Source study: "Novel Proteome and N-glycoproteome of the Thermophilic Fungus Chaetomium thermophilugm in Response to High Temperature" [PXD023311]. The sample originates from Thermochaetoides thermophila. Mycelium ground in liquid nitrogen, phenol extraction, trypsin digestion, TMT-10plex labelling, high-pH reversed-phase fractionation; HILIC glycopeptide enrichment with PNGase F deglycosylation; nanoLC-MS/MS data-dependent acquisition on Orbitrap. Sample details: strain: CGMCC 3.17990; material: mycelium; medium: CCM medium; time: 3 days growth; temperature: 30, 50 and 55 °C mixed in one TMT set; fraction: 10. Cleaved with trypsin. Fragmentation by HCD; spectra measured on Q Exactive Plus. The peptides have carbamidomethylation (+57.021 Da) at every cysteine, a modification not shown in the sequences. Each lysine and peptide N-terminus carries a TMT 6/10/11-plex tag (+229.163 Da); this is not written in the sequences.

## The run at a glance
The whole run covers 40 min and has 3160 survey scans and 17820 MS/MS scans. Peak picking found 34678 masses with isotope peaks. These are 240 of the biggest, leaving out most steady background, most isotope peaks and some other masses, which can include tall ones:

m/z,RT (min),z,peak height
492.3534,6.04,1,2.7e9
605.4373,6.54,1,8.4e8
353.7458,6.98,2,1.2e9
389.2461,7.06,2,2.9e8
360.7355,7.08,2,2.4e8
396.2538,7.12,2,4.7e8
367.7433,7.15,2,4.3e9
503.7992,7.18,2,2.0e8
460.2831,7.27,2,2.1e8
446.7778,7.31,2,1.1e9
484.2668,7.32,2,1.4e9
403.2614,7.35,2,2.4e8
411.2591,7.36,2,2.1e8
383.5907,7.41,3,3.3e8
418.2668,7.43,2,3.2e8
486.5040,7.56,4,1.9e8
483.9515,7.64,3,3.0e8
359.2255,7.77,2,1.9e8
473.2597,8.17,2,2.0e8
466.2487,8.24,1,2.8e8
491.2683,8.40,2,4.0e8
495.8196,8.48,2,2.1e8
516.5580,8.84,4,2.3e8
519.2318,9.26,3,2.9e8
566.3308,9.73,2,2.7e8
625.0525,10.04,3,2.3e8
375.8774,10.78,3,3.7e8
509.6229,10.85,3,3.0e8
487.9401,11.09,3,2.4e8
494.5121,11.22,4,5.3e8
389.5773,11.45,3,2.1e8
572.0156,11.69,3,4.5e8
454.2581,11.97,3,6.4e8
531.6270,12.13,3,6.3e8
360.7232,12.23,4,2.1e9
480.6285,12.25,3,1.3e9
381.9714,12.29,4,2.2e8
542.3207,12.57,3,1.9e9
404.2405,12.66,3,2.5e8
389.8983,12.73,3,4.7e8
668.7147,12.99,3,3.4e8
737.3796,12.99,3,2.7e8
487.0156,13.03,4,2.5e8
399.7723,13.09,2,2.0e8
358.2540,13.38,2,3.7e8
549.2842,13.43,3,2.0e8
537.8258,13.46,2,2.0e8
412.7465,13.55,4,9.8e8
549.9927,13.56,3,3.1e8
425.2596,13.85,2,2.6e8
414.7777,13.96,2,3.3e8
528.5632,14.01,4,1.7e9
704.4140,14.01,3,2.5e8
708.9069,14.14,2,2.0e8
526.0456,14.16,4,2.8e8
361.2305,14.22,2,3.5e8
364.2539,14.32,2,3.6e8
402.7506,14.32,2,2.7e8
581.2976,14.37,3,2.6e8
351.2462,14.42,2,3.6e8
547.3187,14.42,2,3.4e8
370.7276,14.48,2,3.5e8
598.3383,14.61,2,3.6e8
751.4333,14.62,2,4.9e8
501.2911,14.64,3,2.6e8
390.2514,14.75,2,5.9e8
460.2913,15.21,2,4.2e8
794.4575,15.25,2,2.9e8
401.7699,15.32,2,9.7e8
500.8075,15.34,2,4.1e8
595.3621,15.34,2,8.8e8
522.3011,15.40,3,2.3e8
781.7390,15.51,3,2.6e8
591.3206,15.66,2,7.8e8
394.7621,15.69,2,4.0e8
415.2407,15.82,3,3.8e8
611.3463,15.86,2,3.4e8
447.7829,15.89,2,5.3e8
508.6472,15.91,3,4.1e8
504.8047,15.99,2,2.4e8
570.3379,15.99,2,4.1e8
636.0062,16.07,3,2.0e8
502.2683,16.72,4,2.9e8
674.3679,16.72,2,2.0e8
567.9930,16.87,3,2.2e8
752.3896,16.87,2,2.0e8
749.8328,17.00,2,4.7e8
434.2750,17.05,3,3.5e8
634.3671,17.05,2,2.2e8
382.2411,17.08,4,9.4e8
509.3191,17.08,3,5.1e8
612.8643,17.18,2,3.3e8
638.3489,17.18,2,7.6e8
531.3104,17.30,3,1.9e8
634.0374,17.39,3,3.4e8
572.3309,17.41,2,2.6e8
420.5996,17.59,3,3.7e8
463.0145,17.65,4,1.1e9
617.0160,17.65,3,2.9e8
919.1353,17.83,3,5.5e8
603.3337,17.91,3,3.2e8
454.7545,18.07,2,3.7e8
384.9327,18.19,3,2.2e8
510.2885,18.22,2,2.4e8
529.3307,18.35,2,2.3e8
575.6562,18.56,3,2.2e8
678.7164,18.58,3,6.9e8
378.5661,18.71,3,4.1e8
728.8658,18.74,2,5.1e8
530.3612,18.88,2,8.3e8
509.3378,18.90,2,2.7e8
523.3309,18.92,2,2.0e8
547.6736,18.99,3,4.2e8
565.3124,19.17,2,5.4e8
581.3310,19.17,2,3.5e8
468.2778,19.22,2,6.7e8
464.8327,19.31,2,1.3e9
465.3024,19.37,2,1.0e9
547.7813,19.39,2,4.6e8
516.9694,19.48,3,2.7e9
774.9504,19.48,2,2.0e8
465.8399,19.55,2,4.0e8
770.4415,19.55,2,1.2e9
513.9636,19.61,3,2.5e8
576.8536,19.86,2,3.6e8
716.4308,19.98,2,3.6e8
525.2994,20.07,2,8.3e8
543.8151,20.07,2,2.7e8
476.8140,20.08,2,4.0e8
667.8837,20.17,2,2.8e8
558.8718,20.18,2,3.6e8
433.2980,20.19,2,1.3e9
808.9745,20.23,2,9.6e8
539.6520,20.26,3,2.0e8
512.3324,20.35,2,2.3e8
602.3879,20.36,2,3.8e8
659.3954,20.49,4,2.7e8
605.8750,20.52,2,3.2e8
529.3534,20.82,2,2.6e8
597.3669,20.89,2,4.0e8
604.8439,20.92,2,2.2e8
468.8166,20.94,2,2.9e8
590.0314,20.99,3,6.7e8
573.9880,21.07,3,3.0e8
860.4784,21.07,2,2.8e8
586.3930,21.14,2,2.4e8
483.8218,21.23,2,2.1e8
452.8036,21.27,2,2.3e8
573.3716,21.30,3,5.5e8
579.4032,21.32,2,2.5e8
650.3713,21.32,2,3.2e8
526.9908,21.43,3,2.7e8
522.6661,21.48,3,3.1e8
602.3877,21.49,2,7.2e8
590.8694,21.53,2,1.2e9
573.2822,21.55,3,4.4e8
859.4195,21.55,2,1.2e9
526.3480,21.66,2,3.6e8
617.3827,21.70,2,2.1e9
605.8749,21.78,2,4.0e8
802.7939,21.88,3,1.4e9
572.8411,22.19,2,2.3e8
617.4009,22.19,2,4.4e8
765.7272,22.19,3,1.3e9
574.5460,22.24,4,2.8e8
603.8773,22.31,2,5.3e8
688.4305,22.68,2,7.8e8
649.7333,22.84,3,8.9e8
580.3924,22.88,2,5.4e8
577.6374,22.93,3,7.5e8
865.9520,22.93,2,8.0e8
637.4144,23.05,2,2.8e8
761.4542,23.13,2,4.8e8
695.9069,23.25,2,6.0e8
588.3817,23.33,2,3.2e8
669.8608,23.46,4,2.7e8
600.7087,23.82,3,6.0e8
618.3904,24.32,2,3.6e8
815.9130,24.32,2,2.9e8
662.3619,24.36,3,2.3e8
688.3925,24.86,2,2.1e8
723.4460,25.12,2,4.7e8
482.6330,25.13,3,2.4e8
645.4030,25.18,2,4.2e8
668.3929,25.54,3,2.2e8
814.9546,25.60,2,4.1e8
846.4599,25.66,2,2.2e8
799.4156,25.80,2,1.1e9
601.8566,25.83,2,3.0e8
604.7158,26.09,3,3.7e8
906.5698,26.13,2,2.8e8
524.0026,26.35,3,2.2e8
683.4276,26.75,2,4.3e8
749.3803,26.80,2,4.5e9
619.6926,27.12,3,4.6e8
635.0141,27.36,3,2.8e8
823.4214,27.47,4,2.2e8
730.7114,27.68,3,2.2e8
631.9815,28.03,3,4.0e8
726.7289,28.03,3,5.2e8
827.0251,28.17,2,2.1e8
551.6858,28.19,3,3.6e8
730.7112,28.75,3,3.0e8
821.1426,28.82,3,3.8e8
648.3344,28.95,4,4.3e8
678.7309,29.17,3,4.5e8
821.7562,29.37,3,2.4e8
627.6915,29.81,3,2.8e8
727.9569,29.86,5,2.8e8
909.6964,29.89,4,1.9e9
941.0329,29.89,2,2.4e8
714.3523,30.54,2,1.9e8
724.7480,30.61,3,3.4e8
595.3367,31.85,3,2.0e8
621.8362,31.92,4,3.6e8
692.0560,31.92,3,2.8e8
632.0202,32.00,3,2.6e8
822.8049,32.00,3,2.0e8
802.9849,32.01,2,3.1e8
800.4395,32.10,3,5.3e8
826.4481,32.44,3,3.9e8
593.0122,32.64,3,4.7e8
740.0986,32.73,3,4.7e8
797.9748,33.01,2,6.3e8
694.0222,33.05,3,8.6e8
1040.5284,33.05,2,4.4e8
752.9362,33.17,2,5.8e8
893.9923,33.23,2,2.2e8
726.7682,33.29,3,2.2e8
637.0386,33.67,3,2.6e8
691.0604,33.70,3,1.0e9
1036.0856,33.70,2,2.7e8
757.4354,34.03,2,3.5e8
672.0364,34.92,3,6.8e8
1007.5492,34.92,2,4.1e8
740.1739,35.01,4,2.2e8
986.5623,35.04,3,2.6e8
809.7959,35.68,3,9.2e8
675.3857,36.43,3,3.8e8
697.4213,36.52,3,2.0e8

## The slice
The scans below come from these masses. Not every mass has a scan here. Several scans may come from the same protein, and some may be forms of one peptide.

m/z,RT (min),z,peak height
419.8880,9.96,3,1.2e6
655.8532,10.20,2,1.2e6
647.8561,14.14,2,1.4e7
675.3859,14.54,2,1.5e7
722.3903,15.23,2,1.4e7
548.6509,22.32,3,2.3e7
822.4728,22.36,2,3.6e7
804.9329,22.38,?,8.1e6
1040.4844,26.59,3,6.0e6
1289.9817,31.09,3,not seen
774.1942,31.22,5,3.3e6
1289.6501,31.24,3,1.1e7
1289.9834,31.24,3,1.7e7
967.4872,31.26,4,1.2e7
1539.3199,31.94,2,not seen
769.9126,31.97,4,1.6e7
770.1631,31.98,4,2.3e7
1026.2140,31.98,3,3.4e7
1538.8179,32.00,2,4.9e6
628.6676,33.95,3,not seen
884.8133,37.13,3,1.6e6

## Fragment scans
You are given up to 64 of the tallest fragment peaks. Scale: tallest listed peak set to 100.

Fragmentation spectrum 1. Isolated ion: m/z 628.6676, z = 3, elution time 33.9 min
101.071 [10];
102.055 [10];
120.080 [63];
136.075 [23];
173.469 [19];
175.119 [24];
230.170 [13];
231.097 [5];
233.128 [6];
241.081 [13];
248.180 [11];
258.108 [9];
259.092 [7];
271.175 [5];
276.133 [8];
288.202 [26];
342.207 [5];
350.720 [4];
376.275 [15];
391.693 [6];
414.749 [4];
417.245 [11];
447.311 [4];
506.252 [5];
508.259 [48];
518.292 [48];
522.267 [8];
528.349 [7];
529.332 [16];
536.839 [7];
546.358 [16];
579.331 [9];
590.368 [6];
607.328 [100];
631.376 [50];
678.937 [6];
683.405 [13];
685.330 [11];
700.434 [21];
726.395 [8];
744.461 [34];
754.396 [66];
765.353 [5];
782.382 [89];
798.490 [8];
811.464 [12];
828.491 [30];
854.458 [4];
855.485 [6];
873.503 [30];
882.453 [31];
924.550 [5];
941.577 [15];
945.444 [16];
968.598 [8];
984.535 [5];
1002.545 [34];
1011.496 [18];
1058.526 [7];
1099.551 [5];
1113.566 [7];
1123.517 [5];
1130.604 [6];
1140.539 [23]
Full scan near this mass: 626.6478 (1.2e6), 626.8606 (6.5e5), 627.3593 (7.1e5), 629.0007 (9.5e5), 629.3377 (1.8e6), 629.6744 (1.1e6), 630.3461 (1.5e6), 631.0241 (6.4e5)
Annotation: 101.071 (imm. Q), 102.055 (imm. E), 120.080 (imm. F), 136.075 (imm. Y), 175.119 (y(1)), 230.170 (tag ion), 231.097 (int TE), 241.081 (int EE-H2O), 258.108 (int QE), 259.092 (int EE), 271.175 (y(2)-NH3), 276.133 (int FQ), 288.202 (y(2)), 417.245 (y(3)), 508.259 (b(2)), 518.292 (y(4)), 579.331 (a(3)), 607.328 (b(3)), 631.376 (y(5)), 744.461 (y(6)), 754.396 (b(4)), 854.458 (a(5)), 855.485 (y(7)-H2O), 873.503 (y(7)), 882.453 (b(5)), 984.535 (y(8)-H2O), 1002.545 (y(8)), 1011.496 (b(6)), 1113.566 (y(9)-NH3), 1123.517 (b(7)-NH3), 1130.604 (y(9)), 1140.539 (b(7))
Sequences that fit:
- YDVFQEELLTELR | confident, 99%

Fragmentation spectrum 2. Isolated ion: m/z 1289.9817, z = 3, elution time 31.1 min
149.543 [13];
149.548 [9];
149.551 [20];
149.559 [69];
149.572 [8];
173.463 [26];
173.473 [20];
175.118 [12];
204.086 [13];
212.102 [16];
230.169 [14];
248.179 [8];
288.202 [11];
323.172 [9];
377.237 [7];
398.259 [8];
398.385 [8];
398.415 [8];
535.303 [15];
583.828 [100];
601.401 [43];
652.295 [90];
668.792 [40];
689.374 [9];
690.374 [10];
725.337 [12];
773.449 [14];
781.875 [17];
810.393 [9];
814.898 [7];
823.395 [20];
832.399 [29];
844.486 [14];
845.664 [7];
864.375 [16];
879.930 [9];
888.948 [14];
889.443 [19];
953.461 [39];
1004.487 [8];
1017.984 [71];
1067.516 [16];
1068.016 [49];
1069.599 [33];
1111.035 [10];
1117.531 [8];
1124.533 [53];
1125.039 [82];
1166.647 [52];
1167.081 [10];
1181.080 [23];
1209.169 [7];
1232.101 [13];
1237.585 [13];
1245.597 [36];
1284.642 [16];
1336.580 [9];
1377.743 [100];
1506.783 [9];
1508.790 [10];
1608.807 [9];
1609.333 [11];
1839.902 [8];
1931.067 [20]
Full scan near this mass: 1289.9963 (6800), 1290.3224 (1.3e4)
Annotation: 175.118 (y(1)), 212.102 (int PN), 230.169 (tag ion), 288.202 (y(2)), 323.172 (int PPQ), 377.237 (b(1)), 535.303 (y(10) 2+), 583.828 (y(11) 2+), 601.401 (y(5)), 652.295 (b(3)), 668.792 (b(9) 2+), 689.374 (y(13) 2+), 725.337 (b(10) 2+), 773.449 (y(7)), 781.875 (b(11) 2+), 823.395 (b(12)-H2O 2+), 832.399 (b(12) 2+), 844.486 (y(8)), 864.375 (b(5)), 879.930 (b(13)-H2O 2+), 888.948 (b(13) 2+), 889.443 (b(13) 2+ iso1), 953.461 (b(14) 2+), 1017.984 (b(15) 2+), 1067.516 (b(16) 2+), 1068.016 (b(16) 2+ iso1), 1069.599 (y(10)), 1124.533 (b(17) 2+), 1125.039 (b(17) 2+ iso1), 1166.647 (y(11)), 1181.080 (b(18) 2+), 1245.597 (b(19) 2+), 1336.580 (b(9)), 1377.743 (y(13)), 1506.783 (y(14))
Sequences that fit:
- FCDPDRSNDLITIEEVNLEPNPPQAGDTLVIR picked at isotope +1 | confident, 99%

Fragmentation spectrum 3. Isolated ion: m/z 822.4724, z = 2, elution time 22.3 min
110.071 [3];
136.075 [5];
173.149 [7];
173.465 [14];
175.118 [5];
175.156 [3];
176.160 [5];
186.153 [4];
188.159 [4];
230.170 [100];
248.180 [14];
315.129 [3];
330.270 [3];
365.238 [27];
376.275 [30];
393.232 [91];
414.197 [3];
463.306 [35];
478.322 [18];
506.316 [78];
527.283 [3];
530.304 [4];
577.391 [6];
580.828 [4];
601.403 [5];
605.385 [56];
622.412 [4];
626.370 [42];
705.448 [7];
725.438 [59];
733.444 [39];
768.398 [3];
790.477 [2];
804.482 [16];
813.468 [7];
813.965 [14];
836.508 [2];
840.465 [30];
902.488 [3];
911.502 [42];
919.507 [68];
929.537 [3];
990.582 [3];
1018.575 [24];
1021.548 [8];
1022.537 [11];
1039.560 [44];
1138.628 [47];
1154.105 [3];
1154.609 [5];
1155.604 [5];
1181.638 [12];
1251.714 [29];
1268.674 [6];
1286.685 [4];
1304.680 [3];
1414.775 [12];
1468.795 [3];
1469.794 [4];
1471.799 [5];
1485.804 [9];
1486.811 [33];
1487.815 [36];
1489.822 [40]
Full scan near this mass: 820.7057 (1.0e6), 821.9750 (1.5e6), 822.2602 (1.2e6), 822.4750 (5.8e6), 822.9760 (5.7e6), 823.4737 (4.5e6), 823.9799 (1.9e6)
Annotation: 136.075 (imm. Y), 230.170 (tag ion), 315.129 (int QAD), 365.238 (a(1)), 376.275 (y(1)), 393.232 (b(1)), 414.197 (int VQAD), 463.306 (y(2)), 478.322 (a(2)), 506.316 (b(2)), 577.391 (a(3)), 605.385 (b(3)), 626.370 (y(3)), 705.448 (a(4)), 725.438 (y(4)), 733.444 (b(4)), 804.482 (b(5)), 813.468 (precursor-H2O 2+), 813.965 (precursor-NH3 2+), 840.465 (y(5)), 902.488 (b(6)-NH3), 911.502 (y(6)), 919.507 (b(6)), 990.582 (a(7)), 1018.575 (b(7)), 1021.548 (y(7)-H2O), 1022.537 (y(7)-NH3), 1039.560 (y(7)), 1138.628 (y(8)), 1181.638 (b(8)), 1251.714 (y(9)), 1268.674 (b(9))
Sequences that fit:
- YIVQADVYSK | confident, 99%

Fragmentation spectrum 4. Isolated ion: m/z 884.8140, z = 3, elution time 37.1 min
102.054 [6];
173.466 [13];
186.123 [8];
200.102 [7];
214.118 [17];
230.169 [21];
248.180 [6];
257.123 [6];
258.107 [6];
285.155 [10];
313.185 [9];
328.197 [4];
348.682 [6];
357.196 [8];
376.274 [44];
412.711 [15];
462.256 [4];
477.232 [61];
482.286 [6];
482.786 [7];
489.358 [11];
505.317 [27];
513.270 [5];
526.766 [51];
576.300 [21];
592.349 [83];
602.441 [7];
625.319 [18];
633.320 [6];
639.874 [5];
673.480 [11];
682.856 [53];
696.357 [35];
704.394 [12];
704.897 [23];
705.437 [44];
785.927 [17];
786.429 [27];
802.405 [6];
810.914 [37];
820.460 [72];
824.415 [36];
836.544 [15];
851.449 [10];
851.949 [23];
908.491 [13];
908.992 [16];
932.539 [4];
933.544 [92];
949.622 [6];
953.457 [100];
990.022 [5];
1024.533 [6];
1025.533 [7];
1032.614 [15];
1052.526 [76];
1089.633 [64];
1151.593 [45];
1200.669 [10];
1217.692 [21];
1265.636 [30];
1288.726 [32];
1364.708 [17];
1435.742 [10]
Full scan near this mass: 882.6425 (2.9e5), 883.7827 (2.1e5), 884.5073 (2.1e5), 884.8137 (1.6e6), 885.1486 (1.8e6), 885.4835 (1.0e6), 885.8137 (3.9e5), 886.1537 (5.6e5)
Annotation: 102.054 (imm. E), 186.123 (int VN-CO), 200.102 (int AQ), 214.118 (int VN), 230.169 (tag ion), 257.123 (int AQG), 258.107 (int QE), 285.155 (int NVA), 313.185 (int VVN), 376.274 (y(1)), 462.256 (b(2)), 505.317 (y(2)), 592.349 (y(3)), 625.319 (b(3)), 696.357 (b(4)), 705.437 (y(4)), 820.460 (y(5)), 824.415 (b(5)), 933.544 (y(6)), 953.457 (b(6)), 1024.533 (a(7)), 1025.533 (a(7) iso1), 1032.614 (y(7)), 1052.526 (b(7)), 1089.633 (y(8)), 1151.593 (b(8)), 1200.669 (y(9)-NH3), 1217.692 (y(9)), 1265.636 (b(9)), 1288.726 (y(10)), 1364.708 (b(10)), 1435.742 (b(11))
Sequences that fit:
- MTYAQEVVNVAQGVLDISEK | confident, 99%

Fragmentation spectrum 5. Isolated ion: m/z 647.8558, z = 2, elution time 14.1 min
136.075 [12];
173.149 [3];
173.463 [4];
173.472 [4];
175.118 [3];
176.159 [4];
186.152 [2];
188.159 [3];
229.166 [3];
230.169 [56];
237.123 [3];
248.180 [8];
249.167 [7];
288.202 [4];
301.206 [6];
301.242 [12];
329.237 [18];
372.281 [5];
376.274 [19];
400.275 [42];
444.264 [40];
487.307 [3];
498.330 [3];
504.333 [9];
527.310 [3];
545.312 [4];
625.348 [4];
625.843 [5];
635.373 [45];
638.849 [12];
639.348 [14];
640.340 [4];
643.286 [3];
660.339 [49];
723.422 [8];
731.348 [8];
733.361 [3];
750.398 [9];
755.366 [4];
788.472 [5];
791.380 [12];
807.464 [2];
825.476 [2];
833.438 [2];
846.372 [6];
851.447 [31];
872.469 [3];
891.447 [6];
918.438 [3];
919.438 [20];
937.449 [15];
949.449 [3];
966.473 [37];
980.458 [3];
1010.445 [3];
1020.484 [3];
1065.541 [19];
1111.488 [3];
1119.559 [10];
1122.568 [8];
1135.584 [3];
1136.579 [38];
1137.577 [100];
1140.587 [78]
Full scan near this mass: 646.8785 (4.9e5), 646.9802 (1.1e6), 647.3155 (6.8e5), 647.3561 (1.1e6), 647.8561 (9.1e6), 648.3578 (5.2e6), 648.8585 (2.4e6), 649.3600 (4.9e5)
Annotation: 230.169 (tag ion), 301.242 (a(1)), 329.237 (b(1)), 376.274 (y(1)), 444.264 (b(2)), 487.307 (y(2)-NH3), 504.333 (y(2)), 545.312 (b(3)), 635.373 (y(3)), 638.849 (precursor-H2O 2+), 639.348 (precursor-NH3 2+), 660.339 (b(4)), 750.398 (y(4)), 791.380 (b(5)), 833.438 (y(5)-H2O), 851.447 (y(5)), 891.447 (a(6)), 919.438 (b(6)), 949.449 (y(6)-NH3), 966.473 (y(6))
Sequences that fit:
- VDTDMQK | confident, 99%

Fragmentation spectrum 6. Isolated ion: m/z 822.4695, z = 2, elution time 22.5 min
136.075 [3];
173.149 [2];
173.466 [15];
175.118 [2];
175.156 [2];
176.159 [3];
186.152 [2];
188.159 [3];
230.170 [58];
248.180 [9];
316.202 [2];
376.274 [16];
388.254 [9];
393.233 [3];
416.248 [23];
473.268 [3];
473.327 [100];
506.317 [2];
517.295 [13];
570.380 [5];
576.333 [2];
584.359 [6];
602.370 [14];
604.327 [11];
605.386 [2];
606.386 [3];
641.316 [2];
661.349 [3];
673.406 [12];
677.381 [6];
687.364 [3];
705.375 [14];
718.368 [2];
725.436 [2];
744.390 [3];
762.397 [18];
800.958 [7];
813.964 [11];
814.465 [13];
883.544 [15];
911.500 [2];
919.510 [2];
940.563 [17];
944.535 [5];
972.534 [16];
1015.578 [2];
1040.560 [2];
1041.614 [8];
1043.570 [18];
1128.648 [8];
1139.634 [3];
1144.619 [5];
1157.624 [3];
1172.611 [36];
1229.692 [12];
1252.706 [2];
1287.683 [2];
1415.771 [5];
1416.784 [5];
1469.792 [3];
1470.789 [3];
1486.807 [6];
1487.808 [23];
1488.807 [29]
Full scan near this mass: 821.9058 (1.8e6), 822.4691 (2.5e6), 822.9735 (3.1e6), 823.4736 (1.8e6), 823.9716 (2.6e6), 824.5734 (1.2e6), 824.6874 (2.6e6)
The same precursor as scan 3 and at about the same time. Shared peaks include scan 3's b(1), b(2), b(3), b(6), y(1), y(4) and y(6).
Annotation: 136.075 (imm. Y), 230.170 (tag ion), 376.274 (y(1)), 393.233 (b(1)), 506.317 (b(2)), 605.386 (b(3)), 725.436 (y(4)), 813.964 (precursor-NH3 2+), 814.465 (precursor-NH3 2+ iso1), 911.500 (y(6)), 919.510 (b(6))
Sequences that fit:
- YIVQADVYSK | fairly confident, 90%

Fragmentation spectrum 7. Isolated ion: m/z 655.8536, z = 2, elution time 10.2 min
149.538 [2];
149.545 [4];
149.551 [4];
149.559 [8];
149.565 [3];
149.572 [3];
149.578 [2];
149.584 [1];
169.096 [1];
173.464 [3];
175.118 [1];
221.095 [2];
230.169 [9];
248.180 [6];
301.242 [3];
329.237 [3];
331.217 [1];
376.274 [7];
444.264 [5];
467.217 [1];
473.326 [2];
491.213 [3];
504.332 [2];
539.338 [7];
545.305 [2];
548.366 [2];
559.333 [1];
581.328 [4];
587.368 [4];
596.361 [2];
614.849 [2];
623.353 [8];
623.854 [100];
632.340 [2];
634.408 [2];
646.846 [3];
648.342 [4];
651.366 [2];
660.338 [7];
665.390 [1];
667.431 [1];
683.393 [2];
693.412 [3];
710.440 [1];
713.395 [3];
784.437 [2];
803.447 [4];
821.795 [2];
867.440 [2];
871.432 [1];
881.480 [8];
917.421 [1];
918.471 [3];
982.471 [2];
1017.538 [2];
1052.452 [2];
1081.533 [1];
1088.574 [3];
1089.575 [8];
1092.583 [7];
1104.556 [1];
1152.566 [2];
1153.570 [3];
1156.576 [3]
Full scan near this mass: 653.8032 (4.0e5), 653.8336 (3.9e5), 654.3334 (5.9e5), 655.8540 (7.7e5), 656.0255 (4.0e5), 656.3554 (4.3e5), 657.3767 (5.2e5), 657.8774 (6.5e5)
Relative to scan 5, this peptide measures about 16.00 Da heavier. The peaks in common include scan 5's b(1), b(2), b(4), y(1) and y(2). Moved by the same mass: that scan's y(3) to 651.366, y(5) to 867.440, y(6) to 982.471.
Annotation: 230.169 (tag ion), 301.242 (a(1)), 329.237 (b(1)), 376.274 (y(1)), 444.264 (b(2)), 504.332 (y(2)), 587.368 (y(3)-CH4SO), 623.854 (precursor-CH4SO 2+), 632.340 (a(4)), 646.846 (precursor-H2O 2+), 651.366 (y(3)), 660.338 (b(4)), 803.447 (y(5)-CH4SO), 867.440 (y(5)), 871.432 (b(6)-CH4SO), 917.421 (b(6)-H2O), 918.471 (y(6)-CH4SO), 982.471 (y(6))
Sequences that fit:
- VDTDM(+15.99)QK | fairly confident, 90%

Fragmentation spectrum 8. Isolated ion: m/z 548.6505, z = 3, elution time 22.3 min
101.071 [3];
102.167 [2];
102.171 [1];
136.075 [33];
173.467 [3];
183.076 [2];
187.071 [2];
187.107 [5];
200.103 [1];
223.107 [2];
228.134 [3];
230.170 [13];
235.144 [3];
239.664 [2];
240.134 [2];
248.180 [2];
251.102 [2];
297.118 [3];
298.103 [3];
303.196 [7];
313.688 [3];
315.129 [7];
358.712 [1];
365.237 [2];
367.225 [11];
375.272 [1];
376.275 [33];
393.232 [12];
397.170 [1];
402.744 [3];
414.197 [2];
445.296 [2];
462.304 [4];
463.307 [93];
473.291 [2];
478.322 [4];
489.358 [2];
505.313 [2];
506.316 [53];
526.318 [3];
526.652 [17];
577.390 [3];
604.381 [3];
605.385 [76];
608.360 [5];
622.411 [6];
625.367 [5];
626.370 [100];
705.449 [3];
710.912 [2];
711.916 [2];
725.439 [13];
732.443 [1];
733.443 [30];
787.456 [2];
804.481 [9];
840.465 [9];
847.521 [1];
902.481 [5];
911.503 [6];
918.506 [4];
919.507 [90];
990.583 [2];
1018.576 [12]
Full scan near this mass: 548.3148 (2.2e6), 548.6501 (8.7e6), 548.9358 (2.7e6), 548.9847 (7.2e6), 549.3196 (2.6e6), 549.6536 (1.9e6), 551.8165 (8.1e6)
Same neutral mass as scan 3, at another charge and at about the same time. The peaks in common include that scan's b(6), b(7), y(1), y(2), y(3), y(4), y(5) and y(6).
Annotation: 101.071 (imm. Q), 136.075 (imm. Y), 187.071 (int AD), 200.103 (int QA), 223.107 (int YS-CO), 228.134 (int VQ), 230.170 (tag ion), 251.102 (int YS), 313.688 (y(3) 2+), 315.129 (int QAD), 365.237 (a(1)), 376.275 (y(1)), 393.232 (b(1)), 414.197 (int VQAD), 445.296 (y(2)-H2O), 463.307 (y(2)), 478.322 (a(2)), 506.316 (b(2)), 577.390 (a(3)), 605.385 (b(3)), 608.360 (y(3)-H2O), 626.370 (y(3)), 705.449 (a(4)), 725.439 (y(4)), 733.443 (b(4)), 787.456 (b(5)-NH3), 804.481 (b(5)), 840.465 (y(5)), 902.481 (b(6)-NH3), 911.503 (y(6)), 919.507 (b(6)), 990.583 (a(7)), 1018.576 (b(7))
Sequences that fit:
- YIVQADVYSK | confident, 99%

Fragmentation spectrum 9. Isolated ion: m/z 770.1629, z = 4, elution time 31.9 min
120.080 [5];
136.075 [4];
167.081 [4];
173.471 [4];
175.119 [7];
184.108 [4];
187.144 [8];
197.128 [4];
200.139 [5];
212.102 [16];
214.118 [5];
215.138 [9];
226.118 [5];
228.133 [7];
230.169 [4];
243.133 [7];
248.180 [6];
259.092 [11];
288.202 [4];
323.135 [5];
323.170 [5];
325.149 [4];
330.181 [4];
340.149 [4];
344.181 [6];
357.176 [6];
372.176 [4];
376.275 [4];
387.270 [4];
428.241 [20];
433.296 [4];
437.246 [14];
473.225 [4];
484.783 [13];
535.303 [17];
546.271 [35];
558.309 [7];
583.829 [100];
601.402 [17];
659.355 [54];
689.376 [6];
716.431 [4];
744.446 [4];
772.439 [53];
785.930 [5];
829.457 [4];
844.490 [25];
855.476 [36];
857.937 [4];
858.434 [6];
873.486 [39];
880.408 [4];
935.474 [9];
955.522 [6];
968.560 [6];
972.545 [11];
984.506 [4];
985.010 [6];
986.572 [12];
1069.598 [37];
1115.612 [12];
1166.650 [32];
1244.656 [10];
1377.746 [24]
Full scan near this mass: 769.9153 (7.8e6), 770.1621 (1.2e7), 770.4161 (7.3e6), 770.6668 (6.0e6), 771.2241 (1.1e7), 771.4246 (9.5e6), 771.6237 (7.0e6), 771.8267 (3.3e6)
Annotation: 175.119 (y(1)), 184.108 (int PN-CO), 187.144 (int IT-CO), 197.128 (int IT-H2O), 200.139 (int NL-CO), 212.102 (int PN), 214.118 (int VN), 215.138 (int IT), 226.118 (int PQ), 228.133 (int NL), 230.169 (tag ion), 243.133 (int IE), 259.092 (int EE), 288.202 (y(2)), 323.170 (int PPQ), 344.181 (int TIE), 357.176 (int NLE), 372.176 (int IEE), 387.270 (y(3)), 473.225 (int TIEE), 535.303 (y(10) 2+), 546.271 (b(3)), 583.829 (y(11) 2+), 601.402 (y(5)), 659.355 (b(4)), 689.376 (y(13) 2+), 716.431 (y(6)), 744.446 (a(5)), 772.439 (b(5)), 844.490 (y(8)), 855.476 (b(6)-H2O), 873.486 (b(6)), 955.522 (y(9)-NH3), 968.560 (b(7)-H2O), 972.545 (y(9)), 986.572 (b(7)), 1069.598 (y(10)), 1115.612 (b(8)), 1166.650 (y(11)), 1244.656 (b(9)), 1377.746 (y(13))
Sequences that fit:
- SNDLITIEEVNLEPNPPQAGDTLVIR picked at isotope +1 | confident, 98%

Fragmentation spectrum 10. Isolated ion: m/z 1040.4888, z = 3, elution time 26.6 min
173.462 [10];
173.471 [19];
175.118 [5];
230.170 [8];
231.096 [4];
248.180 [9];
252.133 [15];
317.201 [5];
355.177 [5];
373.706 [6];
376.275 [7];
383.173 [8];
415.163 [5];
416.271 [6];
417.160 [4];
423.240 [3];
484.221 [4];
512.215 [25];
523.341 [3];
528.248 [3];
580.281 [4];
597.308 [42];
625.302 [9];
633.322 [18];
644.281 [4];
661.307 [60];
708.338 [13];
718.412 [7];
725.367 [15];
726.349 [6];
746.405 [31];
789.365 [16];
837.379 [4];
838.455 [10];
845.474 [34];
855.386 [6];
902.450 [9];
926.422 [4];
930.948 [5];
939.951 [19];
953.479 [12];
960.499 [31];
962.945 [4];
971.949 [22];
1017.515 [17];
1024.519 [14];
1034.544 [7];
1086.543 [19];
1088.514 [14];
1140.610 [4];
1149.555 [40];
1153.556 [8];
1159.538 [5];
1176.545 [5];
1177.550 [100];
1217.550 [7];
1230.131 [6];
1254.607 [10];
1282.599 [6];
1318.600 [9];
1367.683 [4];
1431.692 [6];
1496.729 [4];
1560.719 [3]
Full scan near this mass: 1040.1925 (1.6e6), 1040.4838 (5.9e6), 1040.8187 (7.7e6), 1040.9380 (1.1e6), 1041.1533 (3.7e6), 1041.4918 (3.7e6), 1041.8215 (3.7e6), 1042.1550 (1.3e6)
Annotation: 175.118 (y(1)), 230.170 (tag ion), 231.096 (int TE), 252.133 (int PPG), 317.201 (b(1)), 383.173 (int PPGM), 415.163 (int PGME), 416.271 (b(2)), 417.160 (int TEAD), 512.215 (int PPGME), 528.248 (int PGMEL), 597.308 (y(5)-CH4SO), 625.302 (int PPGMEL), 633.322 (b(4)), 644.281 (y(5)-NH3), 661.307 (y(5)), 718.412 (a(5)), 725.367 (y(6)-CH4SO), 746.405 (b(5)), 789.365 (y(6)), 837.379 (y(14)-H2O 2+), 838.455 (y(7)-CH4SO), 845.474 (b(6)), 902.450 (y(7)), 939.951 (y(17)-CH4SO 2+), 953.479 (y(8)-CH4SO), 960.499 (b(7)), 962.945 (y(17)-H2O 2+), 971.949 (y(17) 2+), 1017.515 (b(8)), 1024.519 (y(9)-CH4SO), 1088.514 (y(9)), 1149.555 (a(9)), 1153.556 (y(10)-CH4SO), 1159.538 (b(9)-H2O), 1177.550 (b(9)), 1217.550 (y(10)), 1254.607 (y(11)-CH4SO), 1318.600 (y(11)), 1367.683 (y(12)-CH4SO), 1431.692 (y(12)), 1496.729 (y(13)-CH4SO), 1560.719 (y(13))
Sequences that fit:
- SVGCIVDGCPPGMELTEADIQPQM(+15.99)NR | confident, 99%

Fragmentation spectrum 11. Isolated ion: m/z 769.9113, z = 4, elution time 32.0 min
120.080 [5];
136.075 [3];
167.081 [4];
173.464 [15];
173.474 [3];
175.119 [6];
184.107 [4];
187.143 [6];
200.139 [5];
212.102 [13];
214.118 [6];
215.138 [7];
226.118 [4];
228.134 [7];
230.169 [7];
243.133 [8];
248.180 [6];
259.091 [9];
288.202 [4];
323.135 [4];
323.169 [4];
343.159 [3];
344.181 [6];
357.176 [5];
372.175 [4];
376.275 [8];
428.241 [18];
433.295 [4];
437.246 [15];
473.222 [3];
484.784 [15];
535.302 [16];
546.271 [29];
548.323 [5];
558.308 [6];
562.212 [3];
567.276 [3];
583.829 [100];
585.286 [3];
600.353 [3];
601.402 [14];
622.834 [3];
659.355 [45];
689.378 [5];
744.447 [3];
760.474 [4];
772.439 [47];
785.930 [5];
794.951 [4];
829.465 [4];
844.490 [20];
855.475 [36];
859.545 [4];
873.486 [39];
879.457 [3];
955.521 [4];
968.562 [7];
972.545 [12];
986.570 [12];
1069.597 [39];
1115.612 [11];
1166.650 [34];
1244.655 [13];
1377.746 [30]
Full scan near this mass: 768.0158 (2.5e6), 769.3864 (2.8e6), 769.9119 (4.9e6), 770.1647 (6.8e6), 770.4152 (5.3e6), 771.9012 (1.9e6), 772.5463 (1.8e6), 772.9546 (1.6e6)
Annotation: 175.119 (y(1)), 184.107 (int PN-CO), 187.143 (int IT-CO), 200.139 (int NL-CO), 212.102 (int PN), 214.118 (int VN), 215.138 (int IT), 226.118 (int PQ), 228.134 (int NL), 230.169 (tag ion), 243.133 (int IE), 259.091 (int EE), 288.202 (y(2)), 323.169 (int PPQ), 343.159 (int NDL), 344.181 (int TIE), 357.176 (int NLE), 372.175 (int IEE), 473.222 (int TIEE), 535.302 (y(10) 2+), 546.271 (b(3)), 583.829 (y(11) 2+), 601.402 (y(5)), 659.355 (b(4)), 689.378 (y(13) 2+), 744.447 (a(5)), 772.439 (b(5)), 844.490 (y(8)), 855.475 (b(6)-H2O), 873.486 (b(6)), 955.521 (y(9)-NH3), 968.562 (b(7)-H2O), 972.545 (y(9)), 986.570 (b(7)), 1069.597 (y(10)), 1115.612 (b(8)), 1166.650 (y(11)), 1244.655 (b(9)), 1377.746 (y(13))
Sequences that fit:
- SNDLITIEEVNLEPNPPQAGDTLVIR | confident, 99%

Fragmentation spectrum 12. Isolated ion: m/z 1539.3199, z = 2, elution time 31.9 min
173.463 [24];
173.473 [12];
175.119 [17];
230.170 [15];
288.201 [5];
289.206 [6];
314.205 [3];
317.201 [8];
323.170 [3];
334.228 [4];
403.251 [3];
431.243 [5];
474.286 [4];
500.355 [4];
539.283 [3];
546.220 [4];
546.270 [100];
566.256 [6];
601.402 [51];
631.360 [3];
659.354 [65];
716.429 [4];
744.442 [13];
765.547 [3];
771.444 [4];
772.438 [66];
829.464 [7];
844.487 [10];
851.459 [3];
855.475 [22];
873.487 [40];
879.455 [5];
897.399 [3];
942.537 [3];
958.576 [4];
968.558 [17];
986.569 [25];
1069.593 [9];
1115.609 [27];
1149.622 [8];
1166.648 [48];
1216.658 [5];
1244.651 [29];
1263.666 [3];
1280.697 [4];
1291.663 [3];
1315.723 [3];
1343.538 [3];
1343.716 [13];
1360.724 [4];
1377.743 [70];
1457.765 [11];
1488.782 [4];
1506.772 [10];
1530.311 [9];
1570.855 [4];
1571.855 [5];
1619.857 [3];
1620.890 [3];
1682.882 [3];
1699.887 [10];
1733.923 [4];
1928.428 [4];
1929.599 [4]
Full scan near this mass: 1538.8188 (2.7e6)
Annotation: 175.119 (y(1)), 230.170 (tag ion), 288.201 (y(2)), 289.206 (a(1)), 314.205 (int TLV), 317.201 (b(1)), 323.170 (int PPQ), 403.251 (a(2)), 431.243 (b(2)), 500.355 (y(4)), 546.270 (b(3)), 566.256 (int PPQAGD), 601.402 (y(5)), 631.360 (a(4)), 659.354 (b(4)), 716.429 (y(6)), 744.442 (a(5)), 772.438 (b(5)), 844.487 (y(8)), 855.475 (b(6)-H2O), 873.487 (b(6)), 958.576 (a(7)), 968.558 (b(7)-H2O), 986.569 (b(7)), 1069.593 (y(10)), 1115.609 (b(8)), 1149.622 (y(11)-NH3), 1166.648 (y(11)), 1216.658 (a(9)), 1244.651 (b(9)), 1263.666 (y(12)-NH3), 1280.697 (y(12)), 1315.723 (a(10)), 1343.716 (b(10)), 1360.724 (y(13)-NH3), 1377.743 (y(13)), 1457.765 (b(11)), 1488.782 (y(14)-H2O), 1506.772 (y(14)), 1530.311 (precursor-NH3 2+), 1570.855 (b(12)), 1571.855 (b(12) iso1), 1619.857 (y(15)), 1699.887 (b(13)), 1733.923 (y(16))
Sequences that fit:
- SNDLITIEEVNLEPNPPQAGDTLVIR picked at isotope +1 | confident, 99%

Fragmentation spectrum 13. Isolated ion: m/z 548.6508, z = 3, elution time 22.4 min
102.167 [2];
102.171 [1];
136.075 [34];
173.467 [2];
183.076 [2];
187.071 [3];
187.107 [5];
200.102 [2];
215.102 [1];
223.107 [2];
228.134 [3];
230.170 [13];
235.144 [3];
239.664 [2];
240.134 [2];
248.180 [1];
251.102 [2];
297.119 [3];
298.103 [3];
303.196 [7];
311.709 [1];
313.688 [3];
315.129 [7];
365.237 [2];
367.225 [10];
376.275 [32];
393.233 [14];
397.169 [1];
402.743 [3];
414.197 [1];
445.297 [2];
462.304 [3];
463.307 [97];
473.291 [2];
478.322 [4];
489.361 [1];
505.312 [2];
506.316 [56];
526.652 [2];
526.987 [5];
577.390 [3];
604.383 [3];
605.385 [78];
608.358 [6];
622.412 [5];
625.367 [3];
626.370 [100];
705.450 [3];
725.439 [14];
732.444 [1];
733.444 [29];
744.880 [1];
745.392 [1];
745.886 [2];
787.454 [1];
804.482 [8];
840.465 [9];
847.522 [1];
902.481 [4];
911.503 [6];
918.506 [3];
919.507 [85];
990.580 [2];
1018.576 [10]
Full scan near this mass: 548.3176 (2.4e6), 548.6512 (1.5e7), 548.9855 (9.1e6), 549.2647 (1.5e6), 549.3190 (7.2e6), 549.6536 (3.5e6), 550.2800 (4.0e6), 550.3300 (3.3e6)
The same neutral mass as scan 3, in a different charge state and at about the same time. The peaks in common include that scan's b(6), b(7), y(1), y(2), y(3), y(4), y(5) and y(6).
Annotation: 136.075 (imm. Y), 187.071 (int AD), 187.107 (int DV-CO), 200.102 (int QA), 215.102 (int DV), 223.107 (int YS-CO), 228.134 (int VQ), 230.170 (tag ion), 251.102 (int YS), 313.688 (y(3) 2+), 315.129 (int QAD), 365.237 (a(1)), 376.275 (y(1)), 393.233 (b(1)), 414.197 (int VQAD), 445.297 (y(2)-H2O), 463.307 (y(2)), 478.322 (a(2)), 506.316 (b(2)), 577.390 (a(3)), 605.385 (b(3)), 608.358 (y(3)-H2O), 626.370 (y(3)), 705.450 (a(4)), 725.439 (y(4)), 733.444 (b(4)), 787.454 (b(5)-NH3), 804.482 (b(5)), 840.465 (y(5)), 902.481 (b(6)-NH3), 911.503 (y(6)), 919.507 (b(6)), 990.580 (a(7)), 1018.576 (b(7))
Sequences that fit:
- YIVQADVYSK | confident, 99%

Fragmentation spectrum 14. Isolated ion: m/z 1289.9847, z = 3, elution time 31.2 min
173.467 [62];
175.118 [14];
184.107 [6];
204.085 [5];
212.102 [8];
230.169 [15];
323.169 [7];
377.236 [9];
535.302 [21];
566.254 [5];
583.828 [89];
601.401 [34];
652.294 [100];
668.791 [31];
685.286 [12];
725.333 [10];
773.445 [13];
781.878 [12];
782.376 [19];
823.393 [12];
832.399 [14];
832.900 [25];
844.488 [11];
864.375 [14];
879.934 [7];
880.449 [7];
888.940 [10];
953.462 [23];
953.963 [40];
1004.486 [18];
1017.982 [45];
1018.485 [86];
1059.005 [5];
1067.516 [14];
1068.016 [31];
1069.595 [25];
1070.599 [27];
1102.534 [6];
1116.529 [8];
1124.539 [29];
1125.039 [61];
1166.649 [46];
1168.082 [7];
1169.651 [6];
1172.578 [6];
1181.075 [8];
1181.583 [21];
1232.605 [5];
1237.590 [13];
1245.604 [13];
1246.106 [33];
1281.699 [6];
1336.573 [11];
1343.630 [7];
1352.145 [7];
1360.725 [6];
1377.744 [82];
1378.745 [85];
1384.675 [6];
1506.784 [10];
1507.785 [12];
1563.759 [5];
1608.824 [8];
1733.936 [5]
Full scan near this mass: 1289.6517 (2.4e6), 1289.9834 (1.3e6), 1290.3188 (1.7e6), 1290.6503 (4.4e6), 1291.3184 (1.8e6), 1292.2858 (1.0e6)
Annotation: 175.118 (y(1)), 184.107 (int PN-CO), 212.102 (int PN), 230.169 (tag ion), 323.169 (int PPQ), 377.236 (b(1)), 535.302 (y(10) 2+), 566.254 (int PPQAGD), 583.828 (y(11) 2+), 601.401 (y(5)), 652.294 (b(3)), 668.791 (b(9) 2+), 685.286 (int PDRSND), 725.333 (b(10) 2+), 773.445 (y(7)), 781.878 (b(11) 2+), 782.376 (b(11) 2+ iso1), 823.393 (b(12)-H2O 2+), 832.399 (b(12) 2+), 832.900 (b(12) 2+ iso1), 844.488 (y(8)), 864.375 (b(5)), 879.934 (b(13)-H2O 2+), 888.940 (b(13) 2+), 953.462 (b(14) 2+), 953.963 (b(14) 2+ iso1), 1017.982 (b(15) 2+), 1018.485 (b(15) 2+ iso1), 1059.005 (b(16)-NH3 2+), 1067.516 (b(16) 2+), 1068.016 (b(16) 2+ iso1), 1069.595 (y(10)), 1070.599 (y(10) iso1), 1124.539 (b(17) 2+), 1125.039 (b(17) 2+ iso1), 1166.649 (y(11)), 1181.075 (b(18) 2+), 1181.583 (b(18) 2+ iso1), 1245.604 (b(19) 2+), 1246.106 (b(19) 2+ iso1), 1336.573 (b(9)), 1360.725 (y(13)-NH3), 1377.744 (y(13)), 1378.745 (y(13) iso1), 1506.784 (y(14)), 1507.785 (y(14) iso1)
Sequences that fit:
- FCDPDRSNDLITIEEVNLEPNPPQAGDTLVIR picked at isotope +1 | fairly confident, 90%

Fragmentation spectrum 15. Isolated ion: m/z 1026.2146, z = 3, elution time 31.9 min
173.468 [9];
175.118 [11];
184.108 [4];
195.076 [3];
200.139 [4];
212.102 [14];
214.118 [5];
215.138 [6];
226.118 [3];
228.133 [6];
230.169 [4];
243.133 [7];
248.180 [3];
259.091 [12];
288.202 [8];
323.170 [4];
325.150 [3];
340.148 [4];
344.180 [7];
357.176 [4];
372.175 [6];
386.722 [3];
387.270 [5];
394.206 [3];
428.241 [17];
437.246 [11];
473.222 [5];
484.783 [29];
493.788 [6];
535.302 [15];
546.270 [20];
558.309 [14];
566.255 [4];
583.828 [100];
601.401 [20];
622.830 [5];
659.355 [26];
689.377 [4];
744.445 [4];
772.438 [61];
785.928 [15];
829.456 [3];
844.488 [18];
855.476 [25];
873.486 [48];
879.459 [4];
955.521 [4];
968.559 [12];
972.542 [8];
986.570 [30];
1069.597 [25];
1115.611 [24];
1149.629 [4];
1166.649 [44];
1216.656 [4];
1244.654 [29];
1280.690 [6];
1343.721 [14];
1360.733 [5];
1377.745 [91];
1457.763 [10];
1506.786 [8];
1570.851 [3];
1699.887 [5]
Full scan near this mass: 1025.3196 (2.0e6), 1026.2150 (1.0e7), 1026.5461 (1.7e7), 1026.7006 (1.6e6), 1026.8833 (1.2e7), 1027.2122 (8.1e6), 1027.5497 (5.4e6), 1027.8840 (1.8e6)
The same neutral mass as scan 11, at another charge and at about the same time. The peaks in common include scan 11's y(8), y(9), y(10), y(10) 2+, y(11), y(11) 2+, y(13) and y(13) 2+.
Annotation: 175.118 (y(1)), 184.108 (int PN-CO), 200.139 (int NL-CO), 212.102 (int PN), 214.118 (int VN), 215.138 (int IT), 226.118 (int PQ), 228.133 (int NL), 230.169 (tag ion), 243.133 (int IE), 259.091 (int EE), 288.202 (y(2)), 323.170 (int PPQ), 344.180 (int TIE), 357.176 (int NLE), 372.175 (int IEE), 387.270 (y(3)), 394.206 (int PPQA), 473.222 (int TIEE), 535.302 (y(10) 2+), 546.270 (b(3)), 566.255 (int PPQAGD), 583.828 (y(11) 2+), 601.401 (y(5)), 659.355 (b(4)), 689.377 (y(13) 2+), 744.445 (a(5)), 772.438 (b(5)), 844.488 (y(8)), 855.476 (b(6)-H2O), 873.486 (b(6)), 955.521 (y(9)-NH3), 968.559 (b(7)-H2O), 972.542 (y(9)), 986.570 (b(7)), 1069.597 (y(10)), 1115.611 (b(8)), 1149.629 (y(11)-NH3), 1166.649 (y(11)), 1216.656 (a(9)), 1244.654 (b(9)), 1280.690 (y(12)), 1343.721 (b(10)), 1377.745 (y(13)), 1457.763 (b(11)), 1506.786 (y(14)), 1570.851 (b(12)), 1699.887 (b(13))
Sequences that fit:
- SNDLITIEEVNLEPNPPQAGDTLVIR | confident, 99%

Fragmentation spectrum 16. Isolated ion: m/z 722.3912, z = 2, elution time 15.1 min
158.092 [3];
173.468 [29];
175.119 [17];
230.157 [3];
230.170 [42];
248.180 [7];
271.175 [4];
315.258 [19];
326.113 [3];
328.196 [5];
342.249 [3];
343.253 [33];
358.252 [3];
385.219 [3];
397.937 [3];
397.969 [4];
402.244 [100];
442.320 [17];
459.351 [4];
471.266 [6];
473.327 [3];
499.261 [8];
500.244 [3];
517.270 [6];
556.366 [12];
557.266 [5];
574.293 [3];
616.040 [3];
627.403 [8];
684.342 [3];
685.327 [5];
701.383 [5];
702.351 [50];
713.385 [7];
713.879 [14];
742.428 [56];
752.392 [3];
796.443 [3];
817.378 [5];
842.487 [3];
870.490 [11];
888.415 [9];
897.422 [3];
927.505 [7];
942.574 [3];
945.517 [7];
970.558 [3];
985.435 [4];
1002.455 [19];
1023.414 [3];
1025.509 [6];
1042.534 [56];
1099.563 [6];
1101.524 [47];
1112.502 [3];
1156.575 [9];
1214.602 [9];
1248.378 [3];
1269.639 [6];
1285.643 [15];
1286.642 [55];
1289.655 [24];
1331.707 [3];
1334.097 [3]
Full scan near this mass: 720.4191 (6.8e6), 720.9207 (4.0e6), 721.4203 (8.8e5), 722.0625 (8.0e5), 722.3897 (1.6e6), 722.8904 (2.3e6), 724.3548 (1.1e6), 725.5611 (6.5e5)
Annotation: 158.092 (y(1)-NH3), 175.119 (y(1)), 230.170 (tag ion), 271.175 (y(2)-NH3), 315.258 (a(1)), 328.196 (y(3)-NH3), 343.253 (b(1)), 385.219 (y(4)-NH3), 402.244 (y(4)), 442.320 (b(2)), 500.244 (y(5)-NH3), 517.270 (y(5)), 556.366 (b(3)), 557.266 (y(6)-NH3), 574.293 (y(6)), 627.403 (b(4)), 685.327 (y(7)-NH3), 702.351 (y(7)), 713.385 (precursor-H2O 2+), 713.879 (precursor-NH3 2+), 742.428 (b(5)), 817.378 (y(8)), 842.487 (a(6)), 870.490 (b(6)), 888.415 (y(9)), 927.505 (b(7)), 985.435 (y(10)-NH3), 1002.455 (y(10)), 1025.509 (b(8)-NH3), 1042.534 (b(8)), 1099.563 (b(9)), 1101.524 (y(11)), 1156.575 (b(10))
Sequences that fit:
- IVNADQGN(+0.98)GGLR | confident, 99%

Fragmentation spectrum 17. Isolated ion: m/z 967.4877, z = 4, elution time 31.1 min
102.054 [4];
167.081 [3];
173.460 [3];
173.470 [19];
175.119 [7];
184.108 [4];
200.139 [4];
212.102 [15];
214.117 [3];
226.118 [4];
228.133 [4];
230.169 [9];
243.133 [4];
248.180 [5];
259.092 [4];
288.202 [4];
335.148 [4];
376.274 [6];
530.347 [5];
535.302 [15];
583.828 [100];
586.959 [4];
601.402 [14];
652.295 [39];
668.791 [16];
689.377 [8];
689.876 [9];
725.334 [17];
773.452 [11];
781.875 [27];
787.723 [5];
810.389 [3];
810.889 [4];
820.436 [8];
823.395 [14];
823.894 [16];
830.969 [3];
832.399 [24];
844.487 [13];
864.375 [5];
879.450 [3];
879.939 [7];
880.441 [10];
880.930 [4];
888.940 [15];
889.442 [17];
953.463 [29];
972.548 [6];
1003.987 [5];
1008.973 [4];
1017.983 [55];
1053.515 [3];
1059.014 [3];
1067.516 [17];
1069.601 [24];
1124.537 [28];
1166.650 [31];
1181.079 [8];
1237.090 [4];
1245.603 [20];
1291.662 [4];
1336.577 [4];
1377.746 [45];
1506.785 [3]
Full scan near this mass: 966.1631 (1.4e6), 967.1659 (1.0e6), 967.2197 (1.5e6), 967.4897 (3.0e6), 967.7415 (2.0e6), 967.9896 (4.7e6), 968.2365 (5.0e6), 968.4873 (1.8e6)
Against scan 15, the neutral mass is about 790.30 Da heavier. The peaks in common include that scan's y(9), y(10), y(10) 2+, y(11), y(11) 2+, y(13), y(13) 2+ and y(14). Moved by the same mass: scan 15's b(3) to 1336.577 (b(9) here).
Annotation: 102.054 (imm. E), 175.119 (y(1)), 184.108 (int PN-CO), 200.139 (int NL-CO), 212.102 (int PN), 214.117 (int VN), 226.118 (int PQ), 228.133 (int NL), 230.169 (tag ion), 243.133 (int IE), 259.092 (int EE), 288.202 (y(2)), 535.302 (y(10) 2+), 583.828 (y(11) 2+), 601.402 (y(5)), 652.295 (b(3)), 668.791 (b(9) 2+), 689.377 (y(13) 2+), 689.876 (y(13) 2+ iso1), 725.334 (b(10) 2+), 773.452 (y(7)), 781.875 (b(11) 2+), 823.395 (b(12)-H2O 2+), 823.894 (b(12)-H2O 2+ iso1), 832.399 (b(12) 2+), 844.487 (y(8)), 864.375 (b(5)), 879.939 (b(13)-H2O 2+), 880.441 (b(13)-H2O 2+ iso1), 888.940 (b(13) 2+), 889.442 (b(13) 2+ iso1), 953.463 (b(14) 2+), 972.548 (y(9)), 1008.973 (b(15)-H2O 2+), 1017.983 (b(15) 2+), 1067.516 (b(16) 2+), 1069.601 (y(10)), 1124.537 (b(17) 2+), 1166.650 (y(11)), 1181.079 (b(18) 2+), 1237.090 (b(19)-NH3 2+), 1245.603 (b(19) 2+), 1336.577 (b(9)), 1377.746 (y(13)), 1506.785 (y(14))
Sequences that fit:
- FCDPDRSNDLITIEEVNLEPNPPQAGDTLVIR | confident, 99%

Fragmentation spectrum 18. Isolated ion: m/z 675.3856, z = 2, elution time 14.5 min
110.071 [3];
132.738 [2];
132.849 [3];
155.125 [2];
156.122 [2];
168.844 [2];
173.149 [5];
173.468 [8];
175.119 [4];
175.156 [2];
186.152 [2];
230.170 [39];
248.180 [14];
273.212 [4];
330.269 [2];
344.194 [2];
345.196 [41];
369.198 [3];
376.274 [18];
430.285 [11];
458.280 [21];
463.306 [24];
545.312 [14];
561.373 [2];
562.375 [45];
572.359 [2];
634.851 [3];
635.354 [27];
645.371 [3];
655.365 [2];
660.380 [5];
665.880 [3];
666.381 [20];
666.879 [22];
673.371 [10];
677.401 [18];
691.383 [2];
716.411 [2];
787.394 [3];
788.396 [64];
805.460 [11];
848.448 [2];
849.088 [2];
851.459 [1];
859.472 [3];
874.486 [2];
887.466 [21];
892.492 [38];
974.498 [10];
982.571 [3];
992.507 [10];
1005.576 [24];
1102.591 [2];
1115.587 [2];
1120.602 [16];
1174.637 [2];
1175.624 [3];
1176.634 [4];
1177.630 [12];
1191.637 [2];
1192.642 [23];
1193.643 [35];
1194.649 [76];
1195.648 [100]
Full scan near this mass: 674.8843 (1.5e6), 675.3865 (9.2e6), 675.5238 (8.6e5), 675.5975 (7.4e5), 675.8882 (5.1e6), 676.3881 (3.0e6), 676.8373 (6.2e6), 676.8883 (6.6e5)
Annotation: 230.170 (tag ion), 345.196 (b(1)), 376.274 (y(1)), 430.285 (a(2)), 458.280 (b(2)), 463.306 (y(2)), 545.312 (b(3)), 562.375 (y(3)), 645.371 (a(4)), 655.365 (b(4)-H2O), 660.380 (y(4)-NH3), 666.381 (precursor-H2O 2+), 666.879 (precursor-NH3 2+), 673.371 (b(4)), 677.401 (y(4)), 788.396 (b(5)), 805.460 (y(5)), 859.472 (a(6)), 874.486 (y(6)-H2O), 887.466 (b(6)), 892.492 (y(6)), 974.498 (b(7)), 1005.576 (y(7))
Sequences that fit:
- DISQDVSK | confident, 99%

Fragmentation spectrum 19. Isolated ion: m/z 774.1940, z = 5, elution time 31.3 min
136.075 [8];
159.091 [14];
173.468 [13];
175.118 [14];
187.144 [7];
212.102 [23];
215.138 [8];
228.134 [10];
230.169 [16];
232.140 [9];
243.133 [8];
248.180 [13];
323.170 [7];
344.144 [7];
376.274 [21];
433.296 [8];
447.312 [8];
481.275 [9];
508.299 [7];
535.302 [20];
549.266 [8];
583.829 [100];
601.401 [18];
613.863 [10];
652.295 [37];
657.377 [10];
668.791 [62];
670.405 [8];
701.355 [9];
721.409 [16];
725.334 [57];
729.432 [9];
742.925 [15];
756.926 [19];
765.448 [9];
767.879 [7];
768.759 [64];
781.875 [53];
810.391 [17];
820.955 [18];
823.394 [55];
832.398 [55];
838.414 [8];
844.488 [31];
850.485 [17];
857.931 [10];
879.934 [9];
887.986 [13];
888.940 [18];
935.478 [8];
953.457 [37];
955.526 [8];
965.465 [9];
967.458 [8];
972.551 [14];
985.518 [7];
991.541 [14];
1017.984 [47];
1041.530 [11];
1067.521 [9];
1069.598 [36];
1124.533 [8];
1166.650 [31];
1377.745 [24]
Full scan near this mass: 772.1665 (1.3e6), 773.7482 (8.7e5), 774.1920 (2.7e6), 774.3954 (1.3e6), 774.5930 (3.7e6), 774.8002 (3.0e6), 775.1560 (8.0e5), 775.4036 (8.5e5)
The same neutral mass as scan 17, in a different charge state and at about the same time. Recurring here: that scan's y(5), y(8), y(9), y(10), y(10) 2+, y(11), y(11) 2+ and y(13).
Annotation: 175.118 (y(1)), 187.144 (int IT-CO), 212.102 (int PN), 215.138 (int IT), 228.134 (int NL), 230.169 (tag ion), 243.133 (int IE), 323.170 (int PPQ), 535.302 (y(10) 2+), 583.829 (y(11) 2+), 601.401 (y(5)), 652.295 (b(3)), 668.791 (b(9) 2+), 725.334 (b(10) 2+), 781.875 (b(11) 2+), 823.394 (b(12)-H2O 2+), 832.398 (b(12) 2+), 844.488 (y(8)), 879.934 (b(13)-H2O 2+), 888.940 (b(13) 2+), 953.457 (b(14) 2+), 955.526 (y(9)-NH3), 972.551 (y(9)), 1017.984 (b(15) 2+), 1067.521 (b(16) 2+), 1069.598 (y(10)), 1124.533 (b(17) 2+), 1166.650 (y(11)), 1377.745 (y(13))
Sequences that fit:
- FCDPDRSNDLITIEEVNLEPNPPQAGDTLVIR | confident, 99%

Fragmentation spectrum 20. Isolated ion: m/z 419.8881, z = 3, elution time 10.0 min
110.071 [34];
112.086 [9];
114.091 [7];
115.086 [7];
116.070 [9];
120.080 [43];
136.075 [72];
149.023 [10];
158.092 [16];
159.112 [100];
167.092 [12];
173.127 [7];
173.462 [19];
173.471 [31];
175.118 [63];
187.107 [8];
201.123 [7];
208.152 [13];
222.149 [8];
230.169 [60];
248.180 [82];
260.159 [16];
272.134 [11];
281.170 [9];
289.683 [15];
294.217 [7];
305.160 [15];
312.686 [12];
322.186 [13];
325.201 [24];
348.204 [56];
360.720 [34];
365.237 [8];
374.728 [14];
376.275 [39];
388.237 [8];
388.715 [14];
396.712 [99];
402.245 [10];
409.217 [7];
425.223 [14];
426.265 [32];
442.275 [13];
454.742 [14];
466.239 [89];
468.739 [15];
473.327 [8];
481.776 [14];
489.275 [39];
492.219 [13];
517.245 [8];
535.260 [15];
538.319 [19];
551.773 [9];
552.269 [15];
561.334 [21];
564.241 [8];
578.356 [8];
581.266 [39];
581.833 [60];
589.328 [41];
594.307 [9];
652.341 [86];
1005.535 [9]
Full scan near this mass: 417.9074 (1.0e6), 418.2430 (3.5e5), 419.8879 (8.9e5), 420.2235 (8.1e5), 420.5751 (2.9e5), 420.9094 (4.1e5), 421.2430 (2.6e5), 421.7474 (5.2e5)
Annotation: 112.086 (imm. R-NH3), 120.080 (imm. F), 136.075 (imm. Y), 158.092 (y(1)-NH3), 175.118 (y(1)), 222.149 (b(2) 2+), 230.169 (tag ion), 305.160 (y(2)-NH3), 322.186 (y(2)), 396.712 (b(5) 2+), 409.217 (y(3)), 425.223 (b(6) 2+), 426.265 (b(2)-NH3), 466.239 (y(4)), 468.739 (b(7) 2+), 564.241 (y(5)-NH3), 578.356 (a(3)), 581.266 (y(5)), 589.328 (b(3)-NH3)
Sequences that fit:
- RGYAN(+0.98)GSFR | confident, 99%

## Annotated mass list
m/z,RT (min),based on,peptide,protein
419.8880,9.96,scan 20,RGYAN(+0.98)GSFR,Methyltransferase type 11 domain-containing protein (G0SE37)
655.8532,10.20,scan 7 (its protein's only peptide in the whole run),VDTDM(+15.99)QK,Uncharacterized protein (G0S149) (rests on one peptide)
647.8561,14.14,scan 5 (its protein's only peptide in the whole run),VDTDMQK,Uncharacterized protein (G0S149) (rests on one peptide)
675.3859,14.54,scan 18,DISQDVSK,Methyltransferase type 11 domain-containing protein (G0SE37)
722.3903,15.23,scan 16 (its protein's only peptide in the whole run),IVNADQGN(+0.98)GGLR,"Alpha,alpha-trehalose phosphate synthase subunit-like protein (G0SC30) (rests on one peptide)"
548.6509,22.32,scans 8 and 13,YIVQADVYSK,Phosphatidylglycerol/phosphatidylinositol transfer protein (G0S3R7)
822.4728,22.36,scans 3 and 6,YIVQADVYSK,Phosphatidylglycerol/phosphatidylinositol transfer protein (G0S3R7)
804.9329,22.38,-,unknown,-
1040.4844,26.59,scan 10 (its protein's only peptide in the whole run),SVGCIVDGCPPGMELTEADIQPQM(+15.99)NR,Chorismate synthase (G0S202) (rests on one peptide)
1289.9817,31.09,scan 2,FCDPDRSNDLITIEEVNLEPNPPQAGDTLVIR picked at isotope +1,Phosphatidylglycerol/phosphatidylinositol transfer protein (G0S3R7)
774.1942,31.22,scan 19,FCDPDRSNDLITIEEVNLEPNPPQAGDTLVIR,Phosphatidylglycerol/phosphatidylinositol transfer protein (G0S3R7)
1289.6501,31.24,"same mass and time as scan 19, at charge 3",FCDPDRSNDLITIEEVNLEPNPPQAGDTLVIR,Phosphatidylglycerol/phosphatidylinositol transfer protein (G0S3R7)
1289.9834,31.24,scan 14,FCDPDRSNDLITIEEVNLEPNPPQAGDTLVIR picked at isotope +1,Phosphatidylglycerol/phosphatidylinositol transfer protein (G0S3R7)
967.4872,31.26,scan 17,FCDPDRSNDLITIEEVNLEPNPPQAGDTLVIR,Phosphatidylglycerol/phosphatidylinositol transfer protein (G0S3R7)
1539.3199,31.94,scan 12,SNDLITIEEVNLEPNPPQAGDTLVIR picked at isotope +1,Phosphatidylglycerol/phosphatidylinositol transfer protein (G0S3R7)
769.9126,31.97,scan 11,SNDLITIEEVNLEPNPPQAGDTLVIR,Phosphatidylglycerol/phosphatidylinositol transfer protein (G0S3R7)
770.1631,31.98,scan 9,SNDLITIEEVNLEPNPPQAGDTLVIR picked at isotope +1,Phosphatidylglycerol/phosphatidylinositol transfer protein (G0S3R7)
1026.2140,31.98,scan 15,SNDLITIEEVNLEPNPPQAGDTLVIR,Phosphatidylglycerol/phosphatidylinositol transfer protein (G0S3R7)
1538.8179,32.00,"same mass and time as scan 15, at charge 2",SNDLITIEEVNLEPNPPQAGDTLVIR,Phosphatidylglycerol/phosphatidylinositol transfer protein (G0S3R7)
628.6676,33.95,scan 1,YDVFQEELLTELR,DUF155 domain-containing protein (G0S280)
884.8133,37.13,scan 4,MTYAQEVVNVAQGVLDISEK,DUF155 domain-containing protein (G0S280)

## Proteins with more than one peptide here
- Scans 1 and 4: 2 peptides of DUF155 domain-containing protein (CTHT_0016290, G0S280, Chaetomium thermophilum). These scans cover residues 360-379 and 413-425 of its 442 residues.
- Scans 2, 3, 6, 8, 9, 11, 12, 13, 14, 15, 17 and 19: 3 peptides of Phosphatidylglycerol/phosphatidylinositol transfer protein (CTHT_0030370, G0S3R7, Chaetomium thermophilum). These scans cover residues 36-67 and 135-144 of its 176 residues.
- Scans 18 and 20: 2 peptides of Methyltransferase type 11 domain-containing protein (CTHT_0062290, G0SE37, Chaetomium thermophilum). These scans cover residues 314-321 and 358-366 of its 375 residues.